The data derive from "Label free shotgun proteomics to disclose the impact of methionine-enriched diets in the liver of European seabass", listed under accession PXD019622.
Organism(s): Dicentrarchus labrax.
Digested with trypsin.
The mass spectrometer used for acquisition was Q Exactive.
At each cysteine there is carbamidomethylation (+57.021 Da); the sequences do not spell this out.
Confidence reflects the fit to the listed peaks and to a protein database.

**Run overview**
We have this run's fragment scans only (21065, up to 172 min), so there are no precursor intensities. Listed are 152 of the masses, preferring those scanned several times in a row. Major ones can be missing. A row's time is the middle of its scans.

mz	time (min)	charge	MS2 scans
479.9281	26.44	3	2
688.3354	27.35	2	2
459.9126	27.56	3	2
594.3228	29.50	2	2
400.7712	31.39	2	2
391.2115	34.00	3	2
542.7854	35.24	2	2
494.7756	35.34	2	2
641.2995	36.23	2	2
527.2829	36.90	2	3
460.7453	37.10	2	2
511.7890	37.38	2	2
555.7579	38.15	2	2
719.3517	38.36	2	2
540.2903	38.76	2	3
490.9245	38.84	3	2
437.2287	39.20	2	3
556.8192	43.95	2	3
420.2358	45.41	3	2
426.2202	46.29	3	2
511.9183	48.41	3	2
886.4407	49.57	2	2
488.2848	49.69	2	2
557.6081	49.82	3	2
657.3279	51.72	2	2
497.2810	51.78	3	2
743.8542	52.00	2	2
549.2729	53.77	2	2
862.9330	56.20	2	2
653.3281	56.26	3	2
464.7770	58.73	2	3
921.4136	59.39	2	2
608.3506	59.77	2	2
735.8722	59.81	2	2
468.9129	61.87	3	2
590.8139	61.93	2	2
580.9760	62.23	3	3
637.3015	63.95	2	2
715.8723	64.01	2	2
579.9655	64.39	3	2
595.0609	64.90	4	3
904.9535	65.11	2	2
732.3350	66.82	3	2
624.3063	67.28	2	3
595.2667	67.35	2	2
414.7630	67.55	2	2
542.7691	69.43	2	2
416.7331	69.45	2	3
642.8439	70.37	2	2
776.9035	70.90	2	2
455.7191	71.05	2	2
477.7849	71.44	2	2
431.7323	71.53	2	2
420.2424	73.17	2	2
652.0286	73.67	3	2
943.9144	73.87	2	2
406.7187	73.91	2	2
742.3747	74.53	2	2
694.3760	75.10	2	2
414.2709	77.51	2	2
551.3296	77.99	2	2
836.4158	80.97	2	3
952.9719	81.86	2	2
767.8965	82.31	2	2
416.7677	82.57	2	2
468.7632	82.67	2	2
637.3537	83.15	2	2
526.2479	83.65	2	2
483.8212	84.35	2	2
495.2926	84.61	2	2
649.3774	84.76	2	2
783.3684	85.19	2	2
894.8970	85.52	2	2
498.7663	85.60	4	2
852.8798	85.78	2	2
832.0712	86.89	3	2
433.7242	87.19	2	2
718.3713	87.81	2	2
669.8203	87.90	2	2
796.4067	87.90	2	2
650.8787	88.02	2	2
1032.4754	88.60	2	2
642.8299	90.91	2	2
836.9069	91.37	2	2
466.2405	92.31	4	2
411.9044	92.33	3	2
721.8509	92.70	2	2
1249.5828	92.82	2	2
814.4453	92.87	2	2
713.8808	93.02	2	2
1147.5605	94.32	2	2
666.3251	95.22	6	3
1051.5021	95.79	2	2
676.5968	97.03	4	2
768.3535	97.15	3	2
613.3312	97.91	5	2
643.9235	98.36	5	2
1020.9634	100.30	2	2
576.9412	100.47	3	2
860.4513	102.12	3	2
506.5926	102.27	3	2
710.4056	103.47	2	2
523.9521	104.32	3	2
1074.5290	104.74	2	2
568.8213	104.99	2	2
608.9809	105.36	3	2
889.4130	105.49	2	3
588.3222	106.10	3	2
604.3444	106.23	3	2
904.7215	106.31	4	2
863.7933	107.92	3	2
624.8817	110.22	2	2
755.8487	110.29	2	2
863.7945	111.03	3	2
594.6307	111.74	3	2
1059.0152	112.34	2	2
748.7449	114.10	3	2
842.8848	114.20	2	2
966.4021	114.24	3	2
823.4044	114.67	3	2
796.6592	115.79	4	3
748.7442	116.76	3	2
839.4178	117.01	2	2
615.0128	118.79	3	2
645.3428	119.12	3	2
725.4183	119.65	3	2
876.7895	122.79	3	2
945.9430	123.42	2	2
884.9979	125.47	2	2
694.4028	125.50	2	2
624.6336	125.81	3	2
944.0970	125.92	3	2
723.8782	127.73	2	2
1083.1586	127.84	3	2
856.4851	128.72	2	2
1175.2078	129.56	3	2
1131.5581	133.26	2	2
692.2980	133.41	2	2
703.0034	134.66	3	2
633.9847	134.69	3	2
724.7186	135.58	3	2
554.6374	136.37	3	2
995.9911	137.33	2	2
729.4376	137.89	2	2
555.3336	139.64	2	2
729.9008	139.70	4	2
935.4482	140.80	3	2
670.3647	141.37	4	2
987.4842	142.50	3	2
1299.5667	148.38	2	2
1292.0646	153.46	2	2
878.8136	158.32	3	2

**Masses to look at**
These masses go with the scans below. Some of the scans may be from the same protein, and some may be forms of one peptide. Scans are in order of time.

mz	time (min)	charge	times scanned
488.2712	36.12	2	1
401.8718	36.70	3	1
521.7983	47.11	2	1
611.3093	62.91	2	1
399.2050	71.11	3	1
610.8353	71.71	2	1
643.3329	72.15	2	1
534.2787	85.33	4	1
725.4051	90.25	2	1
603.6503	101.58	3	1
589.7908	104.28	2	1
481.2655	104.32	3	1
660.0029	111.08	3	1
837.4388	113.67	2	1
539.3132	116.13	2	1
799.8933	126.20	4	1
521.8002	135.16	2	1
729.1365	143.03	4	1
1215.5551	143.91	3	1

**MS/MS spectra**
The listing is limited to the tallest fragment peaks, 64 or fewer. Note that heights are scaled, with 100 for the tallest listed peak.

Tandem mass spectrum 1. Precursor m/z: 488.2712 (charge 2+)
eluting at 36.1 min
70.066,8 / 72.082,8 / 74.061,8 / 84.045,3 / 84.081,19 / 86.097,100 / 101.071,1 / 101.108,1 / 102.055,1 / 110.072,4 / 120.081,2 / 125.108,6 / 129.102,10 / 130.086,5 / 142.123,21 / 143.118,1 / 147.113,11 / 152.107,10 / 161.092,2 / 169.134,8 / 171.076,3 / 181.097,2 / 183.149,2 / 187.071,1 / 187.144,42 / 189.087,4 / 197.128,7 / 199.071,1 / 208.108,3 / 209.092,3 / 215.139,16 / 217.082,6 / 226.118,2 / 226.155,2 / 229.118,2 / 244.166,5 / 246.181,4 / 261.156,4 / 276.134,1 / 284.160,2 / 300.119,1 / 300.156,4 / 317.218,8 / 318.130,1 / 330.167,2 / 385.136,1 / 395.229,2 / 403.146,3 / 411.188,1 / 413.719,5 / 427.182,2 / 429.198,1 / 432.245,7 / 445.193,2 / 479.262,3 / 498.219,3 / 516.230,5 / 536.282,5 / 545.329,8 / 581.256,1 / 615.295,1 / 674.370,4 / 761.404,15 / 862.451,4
Best candidate: LTSELADVK
How sure: 0.98
Source protein: Lamin B2 (lmnb2, A0A8C4HKN0)
Annotated peaks:
72.082 → Imm-V
74.061 → Imm-T
84.045 → Imm-E-H2O
84.081 → Imm-K-NH3
86.097 → Imm-L/I
101.108 → Imm-K
102.055 → Imm-E
129.102 → y1-H2O
130.086 → y1-NH3
147.113 → y1
161.092 → int(TS-CO)
171.076 → int(TS-H2O)
187.071 → int(AD)
187.144 → a2
189.087 → int(TS)
197.128 → b2-H2O
199.071 → int(SE-H2O)
215.139 → b2
217.082 → int(SE)
246.181 → y2
284.160 → b3-H2O
300.119 → int(TSE-H2O)
300.156 → int(LAD)
318.130 → int(TSE)
330.167 → int(SEL)
429.198 → int(ELAD)
432.245 → y4
479.262 → prec-H2O++
545.329 → y5
674.370 → y6
761.404 → y7
862.451 → y8

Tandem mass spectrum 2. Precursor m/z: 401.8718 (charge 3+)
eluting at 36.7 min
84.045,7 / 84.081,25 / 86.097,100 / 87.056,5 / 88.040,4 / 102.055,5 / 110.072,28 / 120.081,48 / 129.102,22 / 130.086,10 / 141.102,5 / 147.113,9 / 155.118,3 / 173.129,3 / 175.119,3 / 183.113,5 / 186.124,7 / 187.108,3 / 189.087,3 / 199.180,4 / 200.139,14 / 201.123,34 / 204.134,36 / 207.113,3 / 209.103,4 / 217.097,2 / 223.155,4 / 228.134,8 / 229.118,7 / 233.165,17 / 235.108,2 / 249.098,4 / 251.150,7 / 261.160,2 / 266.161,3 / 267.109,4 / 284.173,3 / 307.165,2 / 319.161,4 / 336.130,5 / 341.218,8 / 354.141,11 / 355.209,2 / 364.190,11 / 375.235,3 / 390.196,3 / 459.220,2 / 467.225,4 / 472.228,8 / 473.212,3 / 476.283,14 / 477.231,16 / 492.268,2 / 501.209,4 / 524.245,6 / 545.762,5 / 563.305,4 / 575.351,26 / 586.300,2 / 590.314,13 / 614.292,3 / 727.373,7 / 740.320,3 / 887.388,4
Best candidate: LFSEHLSADGK
How sure: 0.99
Source protein: DEP domain-containing protein (zgc:152951, A0A8C4DD34)
Annotated peaks:
84.045 → Imm-E-H2O
84.081 → Imm-K-NH3
86.097 → Imm-L/I
88.040 → Imm-D
102.055 → Imm-E
110.072 → Imm-H
120.081 → Imm-F
129.102 → y1-H2O
130.086 → y1-NH3
147.113 → y1
173.129 → int(LS-CO)
183.113 → int(LS-H2O)
186.124 → y2-H2O
187.108 → y2-NH3
201.123 → int(LS)
204.134 → y2
207.113 → int(FS-CO)
217.097 → int(FS-H2O)
223.155 → int(HL-CO)
233.165 → a2
235.108 → int(FS)
249.098 → int(EH-H2O)
251.150 → int(HL)
261.160 → b2
267.109 → int(EH)
319.161 → y3
336.130 → int(SEH-H2O)
354.141 → int(SEH)
364.190 → b6++
390.196 → y4
459.220 → b4-H2O
467.225 → int(SEHL)
472.228 → y9++
477.231 → b4
501.209 → int(FSEH)
545.762 → y10++
586.300 → a5
590.314 → y6
614.292 → b5
727.373 → b6
Likely also present: NILLTNEQLAHAHK (4+), giving b2 228.134, y2 284.173, b3 341.218, y3 355.209, y4 492.268, y5 563.305

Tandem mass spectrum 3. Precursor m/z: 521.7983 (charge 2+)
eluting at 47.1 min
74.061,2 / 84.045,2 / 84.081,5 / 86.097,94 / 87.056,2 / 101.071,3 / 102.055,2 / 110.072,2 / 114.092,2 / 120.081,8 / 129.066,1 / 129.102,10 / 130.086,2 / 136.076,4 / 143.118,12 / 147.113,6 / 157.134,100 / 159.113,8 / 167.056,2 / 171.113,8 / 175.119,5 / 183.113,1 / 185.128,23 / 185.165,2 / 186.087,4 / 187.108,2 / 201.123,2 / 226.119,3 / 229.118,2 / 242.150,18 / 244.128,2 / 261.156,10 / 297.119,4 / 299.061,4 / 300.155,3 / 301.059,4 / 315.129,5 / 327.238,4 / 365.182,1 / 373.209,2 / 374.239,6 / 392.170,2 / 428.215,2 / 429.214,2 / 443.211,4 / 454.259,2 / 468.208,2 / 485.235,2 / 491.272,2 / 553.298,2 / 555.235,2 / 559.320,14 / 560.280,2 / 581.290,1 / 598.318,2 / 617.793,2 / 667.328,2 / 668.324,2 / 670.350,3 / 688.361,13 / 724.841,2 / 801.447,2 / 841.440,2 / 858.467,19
Best candidate: AIGLEGQLNK
How sure: 0.99
Source protein: Lamin B2 (lmnb2, A0A8C4HKN0)
Annotated peaks:
84.045 → Imm-E-H2O
84.081 → Imm-K-NH3
86.097 → Imm-L/I
87.056 → Imm-N
101.071 → Imm-Q
102.055 → Imm-E
129.102 → y1-H2O
130.086 → y1-NH3
143.118 → int(IG-CO)
147.113 → y1
157.134 → a2
171.113 → int(IG)
185.128 → b2
186.087 → int(GQ)
242.150 → b3
244.128 → y2-NH3
261.156 → y2
297.119 → int(EGQ-H2O)
300.155 → int(GLE)
315.129 → int(EGQ)
374.239 → y3
428.215 → int(LEGQ)
559.320 → y5
670.350 → y6-H2O
688.361 → y6
801.447 → y7
841.440 → y8-NH3
858.467 → y8

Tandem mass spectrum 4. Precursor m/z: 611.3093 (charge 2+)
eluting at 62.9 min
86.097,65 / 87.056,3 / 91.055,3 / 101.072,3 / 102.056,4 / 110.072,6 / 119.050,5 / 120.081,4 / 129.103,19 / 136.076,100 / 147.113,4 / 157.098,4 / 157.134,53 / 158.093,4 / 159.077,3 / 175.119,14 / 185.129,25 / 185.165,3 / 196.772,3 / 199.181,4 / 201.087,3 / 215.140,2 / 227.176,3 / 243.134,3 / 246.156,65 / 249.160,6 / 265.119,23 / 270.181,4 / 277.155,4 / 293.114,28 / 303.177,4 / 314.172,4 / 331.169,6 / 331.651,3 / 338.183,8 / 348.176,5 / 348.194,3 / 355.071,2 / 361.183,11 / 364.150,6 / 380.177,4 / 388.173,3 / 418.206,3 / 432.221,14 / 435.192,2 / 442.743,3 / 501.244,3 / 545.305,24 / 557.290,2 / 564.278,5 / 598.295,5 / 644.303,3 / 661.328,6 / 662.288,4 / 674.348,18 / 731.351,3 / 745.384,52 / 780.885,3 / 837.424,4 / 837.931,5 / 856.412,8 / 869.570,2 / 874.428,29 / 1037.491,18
Best candidate: ALYEAELADAR
How sure: 0.99
Source protein: Lamin B2 (lmnb2, A0A8C4HKN0)
Annotated peaks:
86.097 → Imm-L/I
102.056 → Imm-E
136.076 → Imm-Y
157.134 → a2
158.093 → y1-NH3
175.119 → y1
185.129 → b2
201.087 → int(EA)
215.140 → int(EL-CO)
243.134 → int(EL)
246.156 → y2
249.160 → int(LY-CO)
265.119 → int(YE-CO)
277.155 → int(LY)
293.114 → int(YE)
314.172 → int(AEL)
348.194 → b3
361.183 → y3
364.150 → int(YEA)
432.221 → y4
545.305 → y5
674.348 → y6
745.384 → y7
856.412 → y8-H2O
874.428 → y8
1037.491 → y9

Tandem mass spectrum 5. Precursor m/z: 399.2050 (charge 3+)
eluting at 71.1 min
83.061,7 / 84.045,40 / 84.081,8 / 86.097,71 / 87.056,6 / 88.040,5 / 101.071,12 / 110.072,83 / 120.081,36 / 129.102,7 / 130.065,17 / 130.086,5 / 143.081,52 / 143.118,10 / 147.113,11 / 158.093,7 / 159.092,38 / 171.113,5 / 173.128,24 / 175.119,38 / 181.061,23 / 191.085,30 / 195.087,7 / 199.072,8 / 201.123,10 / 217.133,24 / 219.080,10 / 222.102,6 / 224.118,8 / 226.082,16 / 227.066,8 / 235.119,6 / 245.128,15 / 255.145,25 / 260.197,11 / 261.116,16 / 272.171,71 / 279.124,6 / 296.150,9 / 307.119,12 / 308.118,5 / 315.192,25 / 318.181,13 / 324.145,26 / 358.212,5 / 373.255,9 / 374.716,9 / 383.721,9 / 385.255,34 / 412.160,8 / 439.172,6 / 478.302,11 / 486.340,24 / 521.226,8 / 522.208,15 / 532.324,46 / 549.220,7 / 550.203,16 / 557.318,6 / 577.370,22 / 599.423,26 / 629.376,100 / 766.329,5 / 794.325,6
Best candidate: QDWHPFLPR
How sure: 0.99
Source protein: Phospholipid scramblase (LOC127379498, A0A8P4JZE7)
Annotated peaks:
84.045 → Imm-Q-NH3
86.097 → Imm-L/I
88.040 → Imm-D
101.071 → a1
110.072 → Imm-H
120.081 → Imm-F
158.093 → y1-NH3
159.092 → Imm-W
175.119 → y1
217.133 → int(PF-CO)
226.082 → b2-H2O
227.066 → b2-NH3
235.119 → int(HP)
245.128 → int(PF)
255.145 → y2-NH3
272.171 → y2
296.150 → int(WH-CO)
315.192 → y5++
324.145 → int(WH)
358.212 → int(PFL)
383.721 → y6++
385.255 → y3
412.160 → b3-H2O
439.172 → int(DWH)
532.324 → y4
549.220 → b4-H2O
550.203 → b4-NH3
629.376 → y5
794.325 → b6-NH3

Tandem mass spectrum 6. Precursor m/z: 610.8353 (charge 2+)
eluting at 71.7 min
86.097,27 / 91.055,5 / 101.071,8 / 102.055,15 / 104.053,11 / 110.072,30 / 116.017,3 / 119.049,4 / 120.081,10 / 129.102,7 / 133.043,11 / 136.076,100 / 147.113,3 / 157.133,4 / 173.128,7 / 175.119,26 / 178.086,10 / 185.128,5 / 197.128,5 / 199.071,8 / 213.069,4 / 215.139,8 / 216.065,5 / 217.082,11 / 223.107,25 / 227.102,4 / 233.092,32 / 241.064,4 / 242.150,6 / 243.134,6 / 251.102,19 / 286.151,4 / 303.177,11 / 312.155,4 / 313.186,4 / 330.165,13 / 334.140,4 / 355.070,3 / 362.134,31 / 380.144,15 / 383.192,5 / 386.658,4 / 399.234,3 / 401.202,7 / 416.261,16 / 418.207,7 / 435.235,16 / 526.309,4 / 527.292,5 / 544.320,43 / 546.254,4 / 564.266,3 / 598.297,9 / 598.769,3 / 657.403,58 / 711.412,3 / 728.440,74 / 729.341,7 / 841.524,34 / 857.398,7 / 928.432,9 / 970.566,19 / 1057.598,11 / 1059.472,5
Best candidate: YSELAIQLQR
How sure: 0.99
Source protein: DEP domain-containing protein (zgc:152951, A0A8C4DD34)
Annotated peaks:
86.097 → Imm-L/I
101.071 → Imm-Q
102.055 → Imm-E
136.076 → Imm-Y
157.133 → int(LA-CO)
175.119 → y1
185.128 → int(LA)
199.071 → int(SE-H2O)
215.139 → int(EL-CO)
217.082 → int(SE)
223.107 → a2
233.092 → b2-H2O
242.150 → int(IQ)
243.134 → int(EL)
251.102 → b2
286.151 → y2-NH3
303.177 → y2
312.155 → int(SEL-H2O)
313.186 → int(AIQ)
330.165 → int(SEL)
362.134 → b3-H2O
380.144 → b3
399.234 → y3-NH3
401.202 → int(SELA)
416.261 → y3
526.309 → y4-H2O
527.292 → y4-NH3
544.320 → y4
546.254 → b5-H2O
564.266 → b5
657.403 → y5
711.412 → y6-NH3
728.440 → y6
841.524 → y7
970.566 → y8
1057.598 → y9

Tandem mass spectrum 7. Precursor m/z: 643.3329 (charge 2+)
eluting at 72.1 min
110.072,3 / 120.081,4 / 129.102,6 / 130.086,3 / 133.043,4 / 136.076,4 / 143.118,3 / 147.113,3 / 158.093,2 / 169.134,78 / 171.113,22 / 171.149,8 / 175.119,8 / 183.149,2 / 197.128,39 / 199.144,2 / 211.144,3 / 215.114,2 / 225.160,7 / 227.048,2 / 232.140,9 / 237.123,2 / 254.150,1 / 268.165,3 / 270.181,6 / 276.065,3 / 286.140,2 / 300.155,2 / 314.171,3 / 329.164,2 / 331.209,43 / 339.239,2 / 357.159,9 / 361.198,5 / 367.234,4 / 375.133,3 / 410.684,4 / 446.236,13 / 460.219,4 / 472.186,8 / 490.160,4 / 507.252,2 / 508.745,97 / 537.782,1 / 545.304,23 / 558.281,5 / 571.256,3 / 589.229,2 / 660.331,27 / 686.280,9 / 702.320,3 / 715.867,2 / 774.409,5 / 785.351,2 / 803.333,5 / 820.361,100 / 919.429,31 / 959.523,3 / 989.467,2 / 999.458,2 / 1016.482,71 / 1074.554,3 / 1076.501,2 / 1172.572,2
Best candidate: LGVPVCDVDVGR
How sure: 0.99
Source protein: DEP domain-containing protein (zgc:152951, A0A8C4DD34)
Annotated peaks:
133.043 → Imm-C(cam)
143.118 → a2
158.093 → y1-NH3
169.134 → int(VP-CO)
171.113 → b2
175.119 → y1
197.128 → int(VP)
215.114 → y2-NH3
232.140 → y2
254.150 → int(GVP)
270.181 → b3
276.065 → int(CD)
314.171 → int(VDV)
331.209 → y3
339.239 → a4
357.159 → int(PVC)
367.234 → b4
375.133 → int(VCD)
410.684 → y7++
446.236 → y4
460.219 → y8++
472.186 → int(PVCD)
490.160 → int(CDVD)
508.745 → y9++
545.304 → y5
558.281 → y10++
571.256 → int(PVCDV)
660.331 → y6
686.280 → int(PVCDVD)
803.333 → y7-NH3
820.361 → y7
919.429 → y8
999.458 → y9-NH3
1016.482 → y9
1172.572 → y11

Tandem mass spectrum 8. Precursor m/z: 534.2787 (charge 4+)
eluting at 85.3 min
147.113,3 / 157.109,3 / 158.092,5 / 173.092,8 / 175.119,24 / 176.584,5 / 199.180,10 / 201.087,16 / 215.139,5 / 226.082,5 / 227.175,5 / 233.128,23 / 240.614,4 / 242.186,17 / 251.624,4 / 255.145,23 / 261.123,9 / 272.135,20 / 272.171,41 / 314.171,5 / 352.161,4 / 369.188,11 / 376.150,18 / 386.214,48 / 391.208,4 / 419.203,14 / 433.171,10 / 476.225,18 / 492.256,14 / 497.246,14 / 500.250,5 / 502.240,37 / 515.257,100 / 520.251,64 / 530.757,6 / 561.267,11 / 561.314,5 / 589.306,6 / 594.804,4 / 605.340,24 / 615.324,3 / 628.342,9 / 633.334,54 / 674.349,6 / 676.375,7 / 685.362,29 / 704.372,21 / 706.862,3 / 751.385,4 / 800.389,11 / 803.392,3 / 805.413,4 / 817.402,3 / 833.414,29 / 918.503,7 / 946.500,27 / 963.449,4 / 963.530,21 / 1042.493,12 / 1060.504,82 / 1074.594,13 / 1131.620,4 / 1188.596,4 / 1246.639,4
Best candidate: RDFTLAELKPYDGLENPR
How sure: 0.99
Source protein: Membrane-associated progesterone receptor component 1 (pgrmc1, A0A8P4KEQ8)
Annotated peaks:
157.109 → y1-H2O
158.092 → y1-NH3
173.092 → int(AE-CO)
175.119 → y1
201.087 → int(AE)
215.139 → int(TL)
233.128 → int(PY-CO)
242.186 → int(LK)
251.624 → b4-H2O++
255.145 → y2-NH3
261.123 → int(PY)
272.135 → b2
272.171 → y2
314.171 → int(LAE)
369.188 → y3-NH3
376.150 → int(PYD)
386.214 → y3
391.208 → a3
419.203 → b3
433.171 → int(PYDG)
492.256 → a4
497.246 → y4-H2O
502.240 → b4-H2O
515.257 → y4
520.251 → b4
530.757 → y9++
594.804 → y10++
605.340 → a5
615.324 → b5-H2O
628.342 → y5
633.334 → b5
676.375 → a6
685.362 → y6
704.372 → b6
706.862 → y12-H2O++
751.385 → y13++
800.389 → y7
833.414 → b7
918.503 → a8
946.500 → b8
963.449 → y8
1042.493 → y9-H2O
1060.504 → y9
1074.594 → b9
1188.596 → y10

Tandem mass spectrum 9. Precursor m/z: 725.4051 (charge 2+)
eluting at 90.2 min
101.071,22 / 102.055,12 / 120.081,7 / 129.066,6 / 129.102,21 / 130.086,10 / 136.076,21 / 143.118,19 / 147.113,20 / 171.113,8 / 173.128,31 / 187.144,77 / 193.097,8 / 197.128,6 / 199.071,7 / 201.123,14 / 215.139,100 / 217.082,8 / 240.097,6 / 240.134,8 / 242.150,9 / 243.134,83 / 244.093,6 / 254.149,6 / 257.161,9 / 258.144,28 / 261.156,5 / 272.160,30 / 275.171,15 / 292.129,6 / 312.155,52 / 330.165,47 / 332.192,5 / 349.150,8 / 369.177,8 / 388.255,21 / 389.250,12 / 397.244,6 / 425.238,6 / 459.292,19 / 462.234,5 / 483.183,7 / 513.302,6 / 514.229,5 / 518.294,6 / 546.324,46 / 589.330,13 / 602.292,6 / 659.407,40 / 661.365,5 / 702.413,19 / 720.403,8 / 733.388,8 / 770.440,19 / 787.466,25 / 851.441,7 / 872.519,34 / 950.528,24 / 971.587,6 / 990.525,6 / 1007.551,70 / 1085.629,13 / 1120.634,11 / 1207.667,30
Best candidate: IESLGYQLSALQK
How sure: 0.90
Source protein: Lamin B2 (lmnb2, A0A8C4HKN0)
Annotated peaks:
101.071 → Imm-Q
102.055 → Imm-E
129.102 → y1-H2O
130.086 → y1-NH3
136.076 → Imm-Y
143.118 → int(LG-CO)
147.113 → y1
171.113 → int(LG)
173.128 → int(SL-CO)
199.071 → int(ES-H2O)
201.123 → int(SL)
215.139 → a2
217.082 → int(ES)
242.150 → int(QL)
243.134 → b2
257.161 → y2-H2O
258.144 → y2-NH3
275.171 → y2
292.129 → int(YQ)
312.155 → b3-H2O
330.165 → b3
349.150 → int(GYQ)
388.255 → y3
425.238 → b4-H2O
459.292 → y4
462.234 → int(LGYQ)
546.324 → y5
659.407 → y6
770.440 → y7-NH3
787.466 → y7
950.528 → y8
990.525 → y9-NH3
1007.551 → y9
1120.634 → y10
1207.667 → y11
Likely also present: TLGLSDSGEEVNVGILAEGGKK (3+), giving b3 272.160, y4 389.250, y5 518.294, y6 589.330, y7 702.413, y9 872.519, y10 971.587, y11 1085.629

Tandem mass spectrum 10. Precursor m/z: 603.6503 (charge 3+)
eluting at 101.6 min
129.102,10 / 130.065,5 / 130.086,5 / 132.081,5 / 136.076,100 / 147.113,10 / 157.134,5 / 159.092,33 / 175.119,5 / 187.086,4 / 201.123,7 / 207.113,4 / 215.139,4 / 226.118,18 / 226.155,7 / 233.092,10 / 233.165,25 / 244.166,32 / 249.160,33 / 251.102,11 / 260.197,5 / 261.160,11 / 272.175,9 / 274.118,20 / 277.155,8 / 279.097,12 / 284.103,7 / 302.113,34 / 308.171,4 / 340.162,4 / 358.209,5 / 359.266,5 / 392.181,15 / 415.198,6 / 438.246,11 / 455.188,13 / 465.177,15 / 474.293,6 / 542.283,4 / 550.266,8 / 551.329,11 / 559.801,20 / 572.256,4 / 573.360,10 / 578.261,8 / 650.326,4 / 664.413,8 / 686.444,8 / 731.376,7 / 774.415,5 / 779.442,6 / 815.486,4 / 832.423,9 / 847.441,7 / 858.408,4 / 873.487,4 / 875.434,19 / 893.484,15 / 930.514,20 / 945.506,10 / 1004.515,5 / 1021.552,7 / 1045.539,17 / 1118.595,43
Best candidate: IYDWIPQNDLLGHPK
How sure: 0.99
Source protein: a variant or close relative of UDP-glucuronosyltransferase (A0A8P4G494)
Annotated peaks:
129.102 → y1-H2O
130.086 → y1-NH3
136.076 → Imm-Y
147.113 → y1
159.092 → Imm-W
226.118 → int(PQ)
226.155 → y2-H2O
244.166 → y2
249.160 → a2
251.102 → int(YD-CO)
274.118 → int(DW-CO)
277.155 → b2
279.097 → int(YD)
302.113 → int(DW)
308.171 → int(LGH)
340.162 → int(PQN)
392.181 → b3
415.198 → int(DWI)
438.246 → y4
455.188 → int(PQND)
465.177 → int(YDW)
550.266 → a4
551.329 → y5
559.801 → y10++
578.261 → b4
664.413 → y6
779.442 → y7
893.484 → y8
1004.515 → y9-NH3
1021.552 → y9
1118.595 → y10

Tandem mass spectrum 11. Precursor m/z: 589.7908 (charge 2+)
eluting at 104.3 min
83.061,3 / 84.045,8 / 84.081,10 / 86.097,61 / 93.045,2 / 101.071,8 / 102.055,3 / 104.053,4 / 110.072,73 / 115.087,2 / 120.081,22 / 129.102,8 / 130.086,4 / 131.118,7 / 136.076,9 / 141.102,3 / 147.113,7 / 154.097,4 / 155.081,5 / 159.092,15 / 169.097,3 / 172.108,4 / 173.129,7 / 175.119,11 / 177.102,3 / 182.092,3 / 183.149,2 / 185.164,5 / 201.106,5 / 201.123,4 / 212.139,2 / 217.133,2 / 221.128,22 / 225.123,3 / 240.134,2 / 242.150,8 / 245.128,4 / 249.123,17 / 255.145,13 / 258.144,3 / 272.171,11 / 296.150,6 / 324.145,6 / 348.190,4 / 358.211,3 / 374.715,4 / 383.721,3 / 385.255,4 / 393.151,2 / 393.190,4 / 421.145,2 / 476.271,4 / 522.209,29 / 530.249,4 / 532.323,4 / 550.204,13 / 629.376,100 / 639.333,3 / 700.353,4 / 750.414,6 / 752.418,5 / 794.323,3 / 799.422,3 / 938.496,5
Compared with scan 5, this peptide measures about 17.03 Da lighter. Shared peaks include that scan's y1, y2, y3, y4, y5 and y6++.
Best candidate: [-17.0265]-QDWHPFLPR
How sure: 0.99
Source protein: Phospholipid scramblase (LOC127379498, A0A8P4JZE7)
Annotated peaks:
84.045 → a1
86.097 → Imm-L/I
101.071 → Imm-Q
110.072 → Imm-H
120.081 → Imm-F
159.092 → Imm-W
175.119 → y1
217.133 → int(PF-CO)
245.128 → int(PF)
255.145 → y2-NH3
272.171 → y2
296.150 → int(WH-CO)
324.145 → int(WH)
358.211 → int(PFL)
383.721 → y6++
385.255 → y3
522.209 → a4
532.323 → y4
550.204 → b4
629.376 → y5
794.323 → b6

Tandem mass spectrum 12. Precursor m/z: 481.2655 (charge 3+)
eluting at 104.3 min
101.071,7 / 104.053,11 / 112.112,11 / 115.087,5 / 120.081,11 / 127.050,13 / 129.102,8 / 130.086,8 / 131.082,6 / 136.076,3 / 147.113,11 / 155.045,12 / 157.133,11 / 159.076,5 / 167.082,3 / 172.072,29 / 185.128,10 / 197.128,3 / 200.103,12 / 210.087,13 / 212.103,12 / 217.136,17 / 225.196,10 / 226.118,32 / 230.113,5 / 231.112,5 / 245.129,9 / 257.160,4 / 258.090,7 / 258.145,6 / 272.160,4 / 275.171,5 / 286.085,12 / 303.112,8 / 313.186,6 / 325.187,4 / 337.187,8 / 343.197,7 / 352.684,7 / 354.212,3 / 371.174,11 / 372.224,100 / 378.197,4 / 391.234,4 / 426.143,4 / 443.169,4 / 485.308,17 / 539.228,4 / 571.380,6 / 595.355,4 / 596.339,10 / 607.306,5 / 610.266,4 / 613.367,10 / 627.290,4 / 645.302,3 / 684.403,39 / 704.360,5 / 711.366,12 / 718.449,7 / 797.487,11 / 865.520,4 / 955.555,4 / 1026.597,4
Best candidate: GNMIASALAQIPQK
How sure: 0.99
Source protein: UDP-glucuronosyltransferase (A0A8P4G494)
Annotated peaks:
101.071 → Imm-Q
104.053 → Imm-M
129.102 → y1-H2O
130.086 → y1-NH3
131.082 → int(AS-CO)
147.113 → y1
155.045 → b2-NH3
157.133 → int(IA-CO)
159.076 → int(AS)
172.072 → b2
185.128 → int(IA)
200.103 → int(AQ)
212.103 → int(ASA-H2O)
226.118 → int(PQ)
230.113 → int(ASA)
257.160 → y2-H2O
258.145 → y2-NH3
272.160 → int(IAS)
275.171 → y2
286.085 → b3-NH3
303.112 → b3
313.186 → int(LAQ)
343.197 → int(IASA)
354.212 → y3-H2O
372.224 → y3
485.308 → y4
596.339 → y5-NH3
613.367 → y5
627.290 → b7-H2O
645.302 → b7
684.403 → y6
797.487 → y7
955.555 → y9
1026.597 → y10

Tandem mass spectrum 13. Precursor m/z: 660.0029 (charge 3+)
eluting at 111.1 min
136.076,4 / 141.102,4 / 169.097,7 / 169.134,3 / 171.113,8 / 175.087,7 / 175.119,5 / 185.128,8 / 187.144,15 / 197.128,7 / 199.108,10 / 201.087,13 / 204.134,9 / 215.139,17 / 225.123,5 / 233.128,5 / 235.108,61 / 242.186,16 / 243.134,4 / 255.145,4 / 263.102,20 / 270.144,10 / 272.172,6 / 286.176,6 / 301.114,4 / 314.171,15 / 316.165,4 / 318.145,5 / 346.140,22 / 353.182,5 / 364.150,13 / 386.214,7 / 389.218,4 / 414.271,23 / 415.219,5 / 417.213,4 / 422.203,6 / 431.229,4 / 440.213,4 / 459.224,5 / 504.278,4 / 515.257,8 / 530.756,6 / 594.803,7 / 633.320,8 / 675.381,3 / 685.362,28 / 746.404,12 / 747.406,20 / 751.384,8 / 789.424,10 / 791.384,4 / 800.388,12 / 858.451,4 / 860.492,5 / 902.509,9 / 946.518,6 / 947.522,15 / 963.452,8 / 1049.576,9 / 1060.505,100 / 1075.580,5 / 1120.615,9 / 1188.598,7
Relative to scan 8, this peptide measures about 156.10 Da lighter. The peaks in common include scan 8's y6, y7, y8, y9, y9++, y10, y10++ and y13++. Shifted by that mass: that scan's b3 to 263.102 (b2 here), b4 to 364.150 (b3 here).
Best candidate: DFTLAELKPYDGLENPR
How sure: 0.99
Source protein: Membrane-associated progesterone receptor component 1 (pgrmc1, A0A8P4KEQ8)
Annotated peaks:
136.076 → Imm-Y
171.113 → int(GL)
175.119 → y1
185.128 → int(LA)
187.144 → int(TL-CO)
197.128 → int(TL-H2O)
201.087 → int(AE)
215.139 → int(TL)
225.123 → int(EL-H2O)
235.108 → a2
242.186 → int(LK)
243.134 → int(EL)
255.145 → y2-NH3
263.102 → b2
272.172 → y2
286.176 → int(TLA)
314.171 → int(LAE)
346.140 → b3-H2O
364.150 → b3
386.214 → y3
389.218 → int(KPY)
415.219 → int(TLAE)
459.224 → b4-H2O
515.257 → y4
530.756 → y9++
594.803 → y10++
685.362 → y6
751.384 → y13++
800.388 → y7
858.451 → y15++
963.452 → y8
1060.505 → y9
1188.598 → y10

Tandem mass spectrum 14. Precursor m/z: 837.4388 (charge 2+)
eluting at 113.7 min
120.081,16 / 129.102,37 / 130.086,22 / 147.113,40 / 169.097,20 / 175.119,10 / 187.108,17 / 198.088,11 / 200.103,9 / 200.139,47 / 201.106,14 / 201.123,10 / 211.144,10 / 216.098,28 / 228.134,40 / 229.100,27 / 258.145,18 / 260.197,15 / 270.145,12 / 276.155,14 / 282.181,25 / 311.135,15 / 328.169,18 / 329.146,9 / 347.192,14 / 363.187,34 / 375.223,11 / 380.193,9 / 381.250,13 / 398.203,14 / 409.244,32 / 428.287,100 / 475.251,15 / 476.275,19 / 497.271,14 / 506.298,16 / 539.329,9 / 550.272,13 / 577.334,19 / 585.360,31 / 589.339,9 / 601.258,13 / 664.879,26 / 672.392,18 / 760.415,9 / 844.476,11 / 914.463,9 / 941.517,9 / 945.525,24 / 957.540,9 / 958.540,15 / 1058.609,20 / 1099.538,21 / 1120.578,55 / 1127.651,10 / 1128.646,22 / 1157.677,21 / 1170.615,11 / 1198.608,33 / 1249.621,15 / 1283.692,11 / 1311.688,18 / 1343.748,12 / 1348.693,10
Best candidate: TEDLRDAINAVISEK
How sure: 0.99
Source protein: UDP-glucuronosyltransferase (A0A8P4G494)
Annotated peaks:
129.102 → y1-H2O
130.086 → y1-NH3
147.113 → y1
258.145 → y2-H2O
276.155 → y2
363.187 → y3
476.275 → y4
550.272 → b10++
664.879 → y12++
760.415 → y7
914.463 → b8
1099.538 → b10
1170.615 → a11
1198.608 → b11
1283.692 → a12
1311.688 → b12
Likely also present: NITSVVLTTASPIIDK (2+), giving b2 228.134, y3 375.223, y5 585.360, y6 672.392, y8 844.476, y9 945.525, y10 1058.609, y11 1157.677

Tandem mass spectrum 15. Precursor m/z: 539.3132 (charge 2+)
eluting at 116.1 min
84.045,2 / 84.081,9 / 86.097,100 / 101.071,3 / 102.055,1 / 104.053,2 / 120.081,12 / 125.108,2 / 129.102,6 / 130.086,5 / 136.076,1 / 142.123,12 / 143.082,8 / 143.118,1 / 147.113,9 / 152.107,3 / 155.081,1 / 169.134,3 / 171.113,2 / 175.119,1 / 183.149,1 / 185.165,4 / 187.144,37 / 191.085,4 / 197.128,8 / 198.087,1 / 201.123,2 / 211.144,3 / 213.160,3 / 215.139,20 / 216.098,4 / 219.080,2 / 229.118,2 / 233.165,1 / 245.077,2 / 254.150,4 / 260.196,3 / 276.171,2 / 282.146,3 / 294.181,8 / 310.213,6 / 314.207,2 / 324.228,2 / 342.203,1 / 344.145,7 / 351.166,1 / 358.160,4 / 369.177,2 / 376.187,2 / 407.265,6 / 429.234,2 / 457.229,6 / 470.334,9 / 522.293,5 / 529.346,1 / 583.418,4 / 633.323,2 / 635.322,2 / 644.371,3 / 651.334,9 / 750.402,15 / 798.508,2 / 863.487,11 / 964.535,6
Best candidate: ITIVEDLFK
How sure: 0.99
Source protein: Syntaxin binding protein 3 (stxbp3, A0A8C4GL94)
Annotated peaks:
84.045 → Imm-E-H2O
84.081 → Imm-K-NH3
86.097 → Imm-L/I
102.055 → Imm-E
120.081 → Imm-F
129.102 → y1-H2O
130.086 → y1-NH3
147.113 → y1
185.165 → int(IV-CO)
187.144 → a2
197.128 → b2-H2O
201.123 → int(VE-CO)
213.160 → int(IV)
215.139 → b2
229.118 → int(VE)
245.077 → int(ED)
276.171 → y2-H2O
294.181 → y2
310.213 → b3-H2O
314.207 → int(TIV)
342.203 → int(IVE)
344.145 → int(VED)
358.160 → int(EDL)
376.187 → int(DLF)
407.265 → y3
457.229 → int(IVED)
522.293 → y4
633.323 → y5-H2O
651.334 → y5
750.402 → y6
863.487 → y7
964.535 → y8

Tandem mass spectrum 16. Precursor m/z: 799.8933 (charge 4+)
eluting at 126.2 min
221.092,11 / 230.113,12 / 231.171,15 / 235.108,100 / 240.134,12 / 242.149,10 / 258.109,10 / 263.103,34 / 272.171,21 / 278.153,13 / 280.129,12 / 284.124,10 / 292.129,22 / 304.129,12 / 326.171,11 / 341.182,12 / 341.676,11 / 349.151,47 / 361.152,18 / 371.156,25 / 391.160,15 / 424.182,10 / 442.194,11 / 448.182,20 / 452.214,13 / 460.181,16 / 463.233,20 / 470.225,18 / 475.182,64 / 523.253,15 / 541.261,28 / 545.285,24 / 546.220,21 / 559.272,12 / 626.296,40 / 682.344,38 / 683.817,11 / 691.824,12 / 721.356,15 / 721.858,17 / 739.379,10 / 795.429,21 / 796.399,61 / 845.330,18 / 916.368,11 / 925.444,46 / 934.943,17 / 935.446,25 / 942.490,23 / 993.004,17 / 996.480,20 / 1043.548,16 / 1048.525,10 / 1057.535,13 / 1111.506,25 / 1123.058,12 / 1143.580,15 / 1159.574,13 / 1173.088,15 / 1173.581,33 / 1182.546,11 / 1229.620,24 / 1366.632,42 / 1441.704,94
Best candidate: DFQGYQITMQTGSVAKPDWTFLHCLPR
How sure: 0.90
Source protein: ornithine carbamoyltransferase (A0A8P4GFH9)
Annotated peaks:
235.108 → a2
263.103 → b2
272.171 → y2
341.182 → int(KPD)
341.676 → y5++
349.151 → int(QGY)
361.152 → int(TMQ)
391.160 → b3
448.182 → b4
545.285 → y4
682.344 → y5
721.356 → y11++
721.858 → y11++ isotope
795.429 → y6
942.490 → y7
993.004 → y17++
1043.548 → y8
1048.525 → y18-NH3++
1173.088 → y20++
1173.581 → y20++ isotope
1229.620 → y9
1441.704 → y11

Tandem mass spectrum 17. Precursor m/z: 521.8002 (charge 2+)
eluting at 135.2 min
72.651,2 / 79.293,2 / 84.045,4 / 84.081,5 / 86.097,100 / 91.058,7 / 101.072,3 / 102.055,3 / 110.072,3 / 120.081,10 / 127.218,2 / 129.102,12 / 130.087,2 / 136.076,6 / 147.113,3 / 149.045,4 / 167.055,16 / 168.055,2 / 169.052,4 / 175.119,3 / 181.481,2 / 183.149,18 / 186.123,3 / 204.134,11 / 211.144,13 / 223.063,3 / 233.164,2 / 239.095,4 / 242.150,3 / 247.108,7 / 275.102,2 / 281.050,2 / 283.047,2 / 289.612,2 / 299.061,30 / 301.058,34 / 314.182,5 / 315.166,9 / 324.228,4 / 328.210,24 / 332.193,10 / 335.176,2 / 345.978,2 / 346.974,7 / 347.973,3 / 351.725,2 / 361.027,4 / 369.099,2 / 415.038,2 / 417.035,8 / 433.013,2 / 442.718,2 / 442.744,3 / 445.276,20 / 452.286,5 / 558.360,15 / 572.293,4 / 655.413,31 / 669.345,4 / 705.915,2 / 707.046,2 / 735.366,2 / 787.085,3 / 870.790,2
Best candidate: [-17.0265]-QYLPLLQGK
How sure: 0.99
Source protein: ornithine carbamoyltransferase (A0A8P4GFH9)
Annotated peaks:
84.045 → a1
84.081 → Imm-K-NH3
86.097 → Imm-L/I
101.072 → Imm-Q
129.102 → y1-H2O
130.087 → y1-NH3
136.076 → Imm-Y
147.113 → y1
183.149 → int(LP-CO)
186.123 → y2-H2O
204.134 → y2
211.144 → int(LP)
242.150 → int(LQ)
247.108 → a2
275.102 → b2
314.182 → y3-H2O
315.166 → y3-NH3
324.228 → int(LPL)
328.210 → y6++
332.193 → y3
445.276 → y4
452.286 → int(PLLQ)
558.360 → y5
655.413 → y6

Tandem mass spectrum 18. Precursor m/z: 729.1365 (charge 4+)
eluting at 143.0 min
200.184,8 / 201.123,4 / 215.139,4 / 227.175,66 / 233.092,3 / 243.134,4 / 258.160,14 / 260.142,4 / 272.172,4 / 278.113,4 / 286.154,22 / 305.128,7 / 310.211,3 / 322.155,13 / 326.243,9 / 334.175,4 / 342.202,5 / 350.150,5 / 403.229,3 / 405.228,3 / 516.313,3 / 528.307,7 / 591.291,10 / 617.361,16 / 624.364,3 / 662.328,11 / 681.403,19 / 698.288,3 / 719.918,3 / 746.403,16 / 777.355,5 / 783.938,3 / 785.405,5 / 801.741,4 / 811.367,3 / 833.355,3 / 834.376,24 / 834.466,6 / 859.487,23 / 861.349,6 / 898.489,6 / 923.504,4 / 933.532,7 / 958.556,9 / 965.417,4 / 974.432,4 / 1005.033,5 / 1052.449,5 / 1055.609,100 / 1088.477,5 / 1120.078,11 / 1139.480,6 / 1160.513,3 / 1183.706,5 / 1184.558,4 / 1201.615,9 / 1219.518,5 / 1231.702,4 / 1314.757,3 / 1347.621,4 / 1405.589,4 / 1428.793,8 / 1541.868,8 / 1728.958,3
Best candidate: ILVWYTEGSHWINMKPVLETLIDR
How sure: 0.99
Source protein: UDP-glucuronosyltransferase (A0A8P4G494)
Annotated peaks:
215.139 → int(TL)
227.175 → b2
243.134 → int(LE)
258.160 → int(VW-CO)
260.142 → int(MK)
286.154 → int(VW)
310.211 → int(PVL)
322.155 → int(WY-CO)
326.243 → b3
342.202 → int(VLE)
350.150 → int(WY)
403.229 → y3
516.313 → y4
528.307 → y9++
617.361 → y5
746.403 → y6
859.487 → y7
958.556 → y8
1005.033 → y17++
1055.609 → y9
1120.078 → y19++
1183.706 → y10
1201.615 → y20++
1428.793 → y12
1541.868 → y13

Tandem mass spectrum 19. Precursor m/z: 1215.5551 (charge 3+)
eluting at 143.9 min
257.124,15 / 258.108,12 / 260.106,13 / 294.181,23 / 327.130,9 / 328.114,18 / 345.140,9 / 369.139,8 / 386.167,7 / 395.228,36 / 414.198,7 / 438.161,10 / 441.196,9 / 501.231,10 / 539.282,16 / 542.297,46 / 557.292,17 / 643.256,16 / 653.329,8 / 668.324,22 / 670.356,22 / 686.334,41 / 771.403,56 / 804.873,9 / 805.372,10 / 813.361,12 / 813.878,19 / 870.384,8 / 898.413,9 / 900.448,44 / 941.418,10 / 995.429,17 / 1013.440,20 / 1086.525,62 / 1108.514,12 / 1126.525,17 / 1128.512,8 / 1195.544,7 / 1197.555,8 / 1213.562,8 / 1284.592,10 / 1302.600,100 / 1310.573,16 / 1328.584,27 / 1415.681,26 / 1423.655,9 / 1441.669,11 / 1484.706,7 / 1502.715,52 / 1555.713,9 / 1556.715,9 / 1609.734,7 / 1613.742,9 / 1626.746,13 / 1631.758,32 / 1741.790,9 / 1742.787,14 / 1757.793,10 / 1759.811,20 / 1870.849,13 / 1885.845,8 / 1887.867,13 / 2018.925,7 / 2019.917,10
Best candidate: EALKDEPDDLSDLNAMQQESLSEWETQFTFK
How sure: 0.99
Source protein: Membrane-associated progesterone receptor component 1 (pgrmc1, A0A8P4KEQ8)
Annotated peaks:
257.124 → int(QQ)
258.108 → int(QE)
260.106 → int(MQ)
294.181 → y2
327.130 → int(QES-H2O)
328.114 → int(PDD)
345.140 → int(QES)
386.167 → int(QQE)
395.228 → y3
414.198 → int(DLNA)
441.196 → b8-NH3++
539.282 → b5-H2O
542.297 → y4
557.292 → b5
643.256 → int(PDDLSD)
653.329 → y5-NH3
668.324 → b6-H2O
670.356 → y5
686.334 → b6
771.403 → y6
804.873 → b15-H2O++
805.372 → b15-NH3++
813.878 → b15++
870.384 → b16-H2O++
898.413 → b8
900.448 → y7
995.429 → b9-H2O
1013.440 → b9
1086.525 → y8
1108.514 → b10-H2O
1126.525 → b10
1195.544 → b11-H2O
1197.555 → y9-H2O
1213.562 → b11
1284.592 → y10-H2O
1302.600 → y10
1310.573 → b12-H2O
1328.584 → b12
1415.681 → y11
1423.655 → b13-H2O
1441.669 → b13
1484.706 → y12-H2O
1502.715 → y12
1555.713 → b14
1556.715 → b14 isotope
1609.734 → b15-NH3
1613.742 → y13-H2O
1626.746 → b15
1631.758 → y13
1742.787 → y14-NH3
1757.793 → b16
1759.811 → y14
1870.849 → y15-NH3
1885.845 → b17
1887.867 → y15
2018.925 → y16
2019.917 → y16 isotope

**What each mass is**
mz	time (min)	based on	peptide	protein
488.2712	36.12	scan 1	LTSELADVK	lmnb2
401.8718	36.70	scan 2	LFSEHLSADGK	DEP domain-containing protein (A0A8C4DD34)
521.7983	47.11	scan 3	AIGLEGQLNK	lmnb2
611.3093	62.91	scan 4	ALYEAELADAR	lmnb2
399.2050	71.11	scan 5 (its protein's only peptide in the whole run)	QDWHPFLPR	Phospholipid scramblase (A0A8P4JZE7) (rests on one peptide)
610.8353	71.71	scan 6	YSELAIQLQR	DEP domain-containing protein (A0A8C4DD34)
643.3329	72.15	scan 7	LGVPVCDVDVGR	DEP domain-containing protein (A0A8C4DD34)
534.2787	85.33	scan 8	RDFTLAELKPYDGLENPR	pgrmc1
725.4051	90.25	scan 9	IESLGYQLSALQK	lmnb2
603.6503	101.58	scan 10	IYDWIPQNDLLGHPK	a variant or close relative of UDP-glucuronosyltransferase (A0A8P4G494)
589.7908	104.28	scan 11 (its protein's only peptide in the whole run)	[-17.0265]-QDWHPFLPR	Phospholipid scramblase (A0A8P4JZE7) (rests on one peptide)
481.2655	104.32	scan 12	GNMIASALAQIPQK	UDP-glucuronosyltransferase (A0A8P4G494)
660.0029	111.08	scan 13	DFTLAELKPYDGLENPR	pgrmc1
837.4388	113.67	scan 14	TEDLRDAINAVISEK	UDP-glucuronosyltransferase (A0A8P4G494)
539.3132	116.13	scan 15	ITIVEDLFK	stxbp3
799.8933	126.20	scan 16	DFQGYQITMQTGSVAKPDWTFLHCLPR	ornithine carbamoyltransferase (A0A8P4GFH9)
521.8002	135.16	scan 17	[-17.0265]-QYLPLLQGK	ornithine carbamoyltransferase (A0A8P4GFH9)
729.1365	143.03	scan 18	ILVWYTEGSHWINMKPVLETLIDR	UDP-glucuronosyltransferase (A0A8P4G494)
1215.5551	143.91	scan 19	EALKDEPDDLSDLNAMQQESLSEWETQFTFK	pgrmc1

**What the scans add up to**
- Scans 1, 3, 4 and 9: 4 peptides of Lamin B2 (lmnb2, A0A8C4HKN0). These scans cover residues 102-112, 157-166, 181-189 and 322-334 of its 631 residues.
- Scans 2, 6 and 7: 3 peptides of DEP domain-containing protein (zgc:152951, A0A8C4DD34). These scans cover residues 33-44, 251-261 and 277-286 of its 493 residues.
- Scans 8, 13 and 19: 3 peptides of Membrane-associated progesterone receptor component 1 (pgrmc1, A0A8P4KEQ8). These scans cover residues 60-77 and 122-152 of its 181 residues.
- Scans 10, 12, 14 and 18: 4 peptides of UDP-glucuronosyltransferase (A0A8P4G494) or of its close relatives.
- Scans 16 and 17: 2 peptides of ornithine carbamoyltransferase (A0A8P4GFH9). These scans cover residues 46-54 and 254-280 of its 328 residues.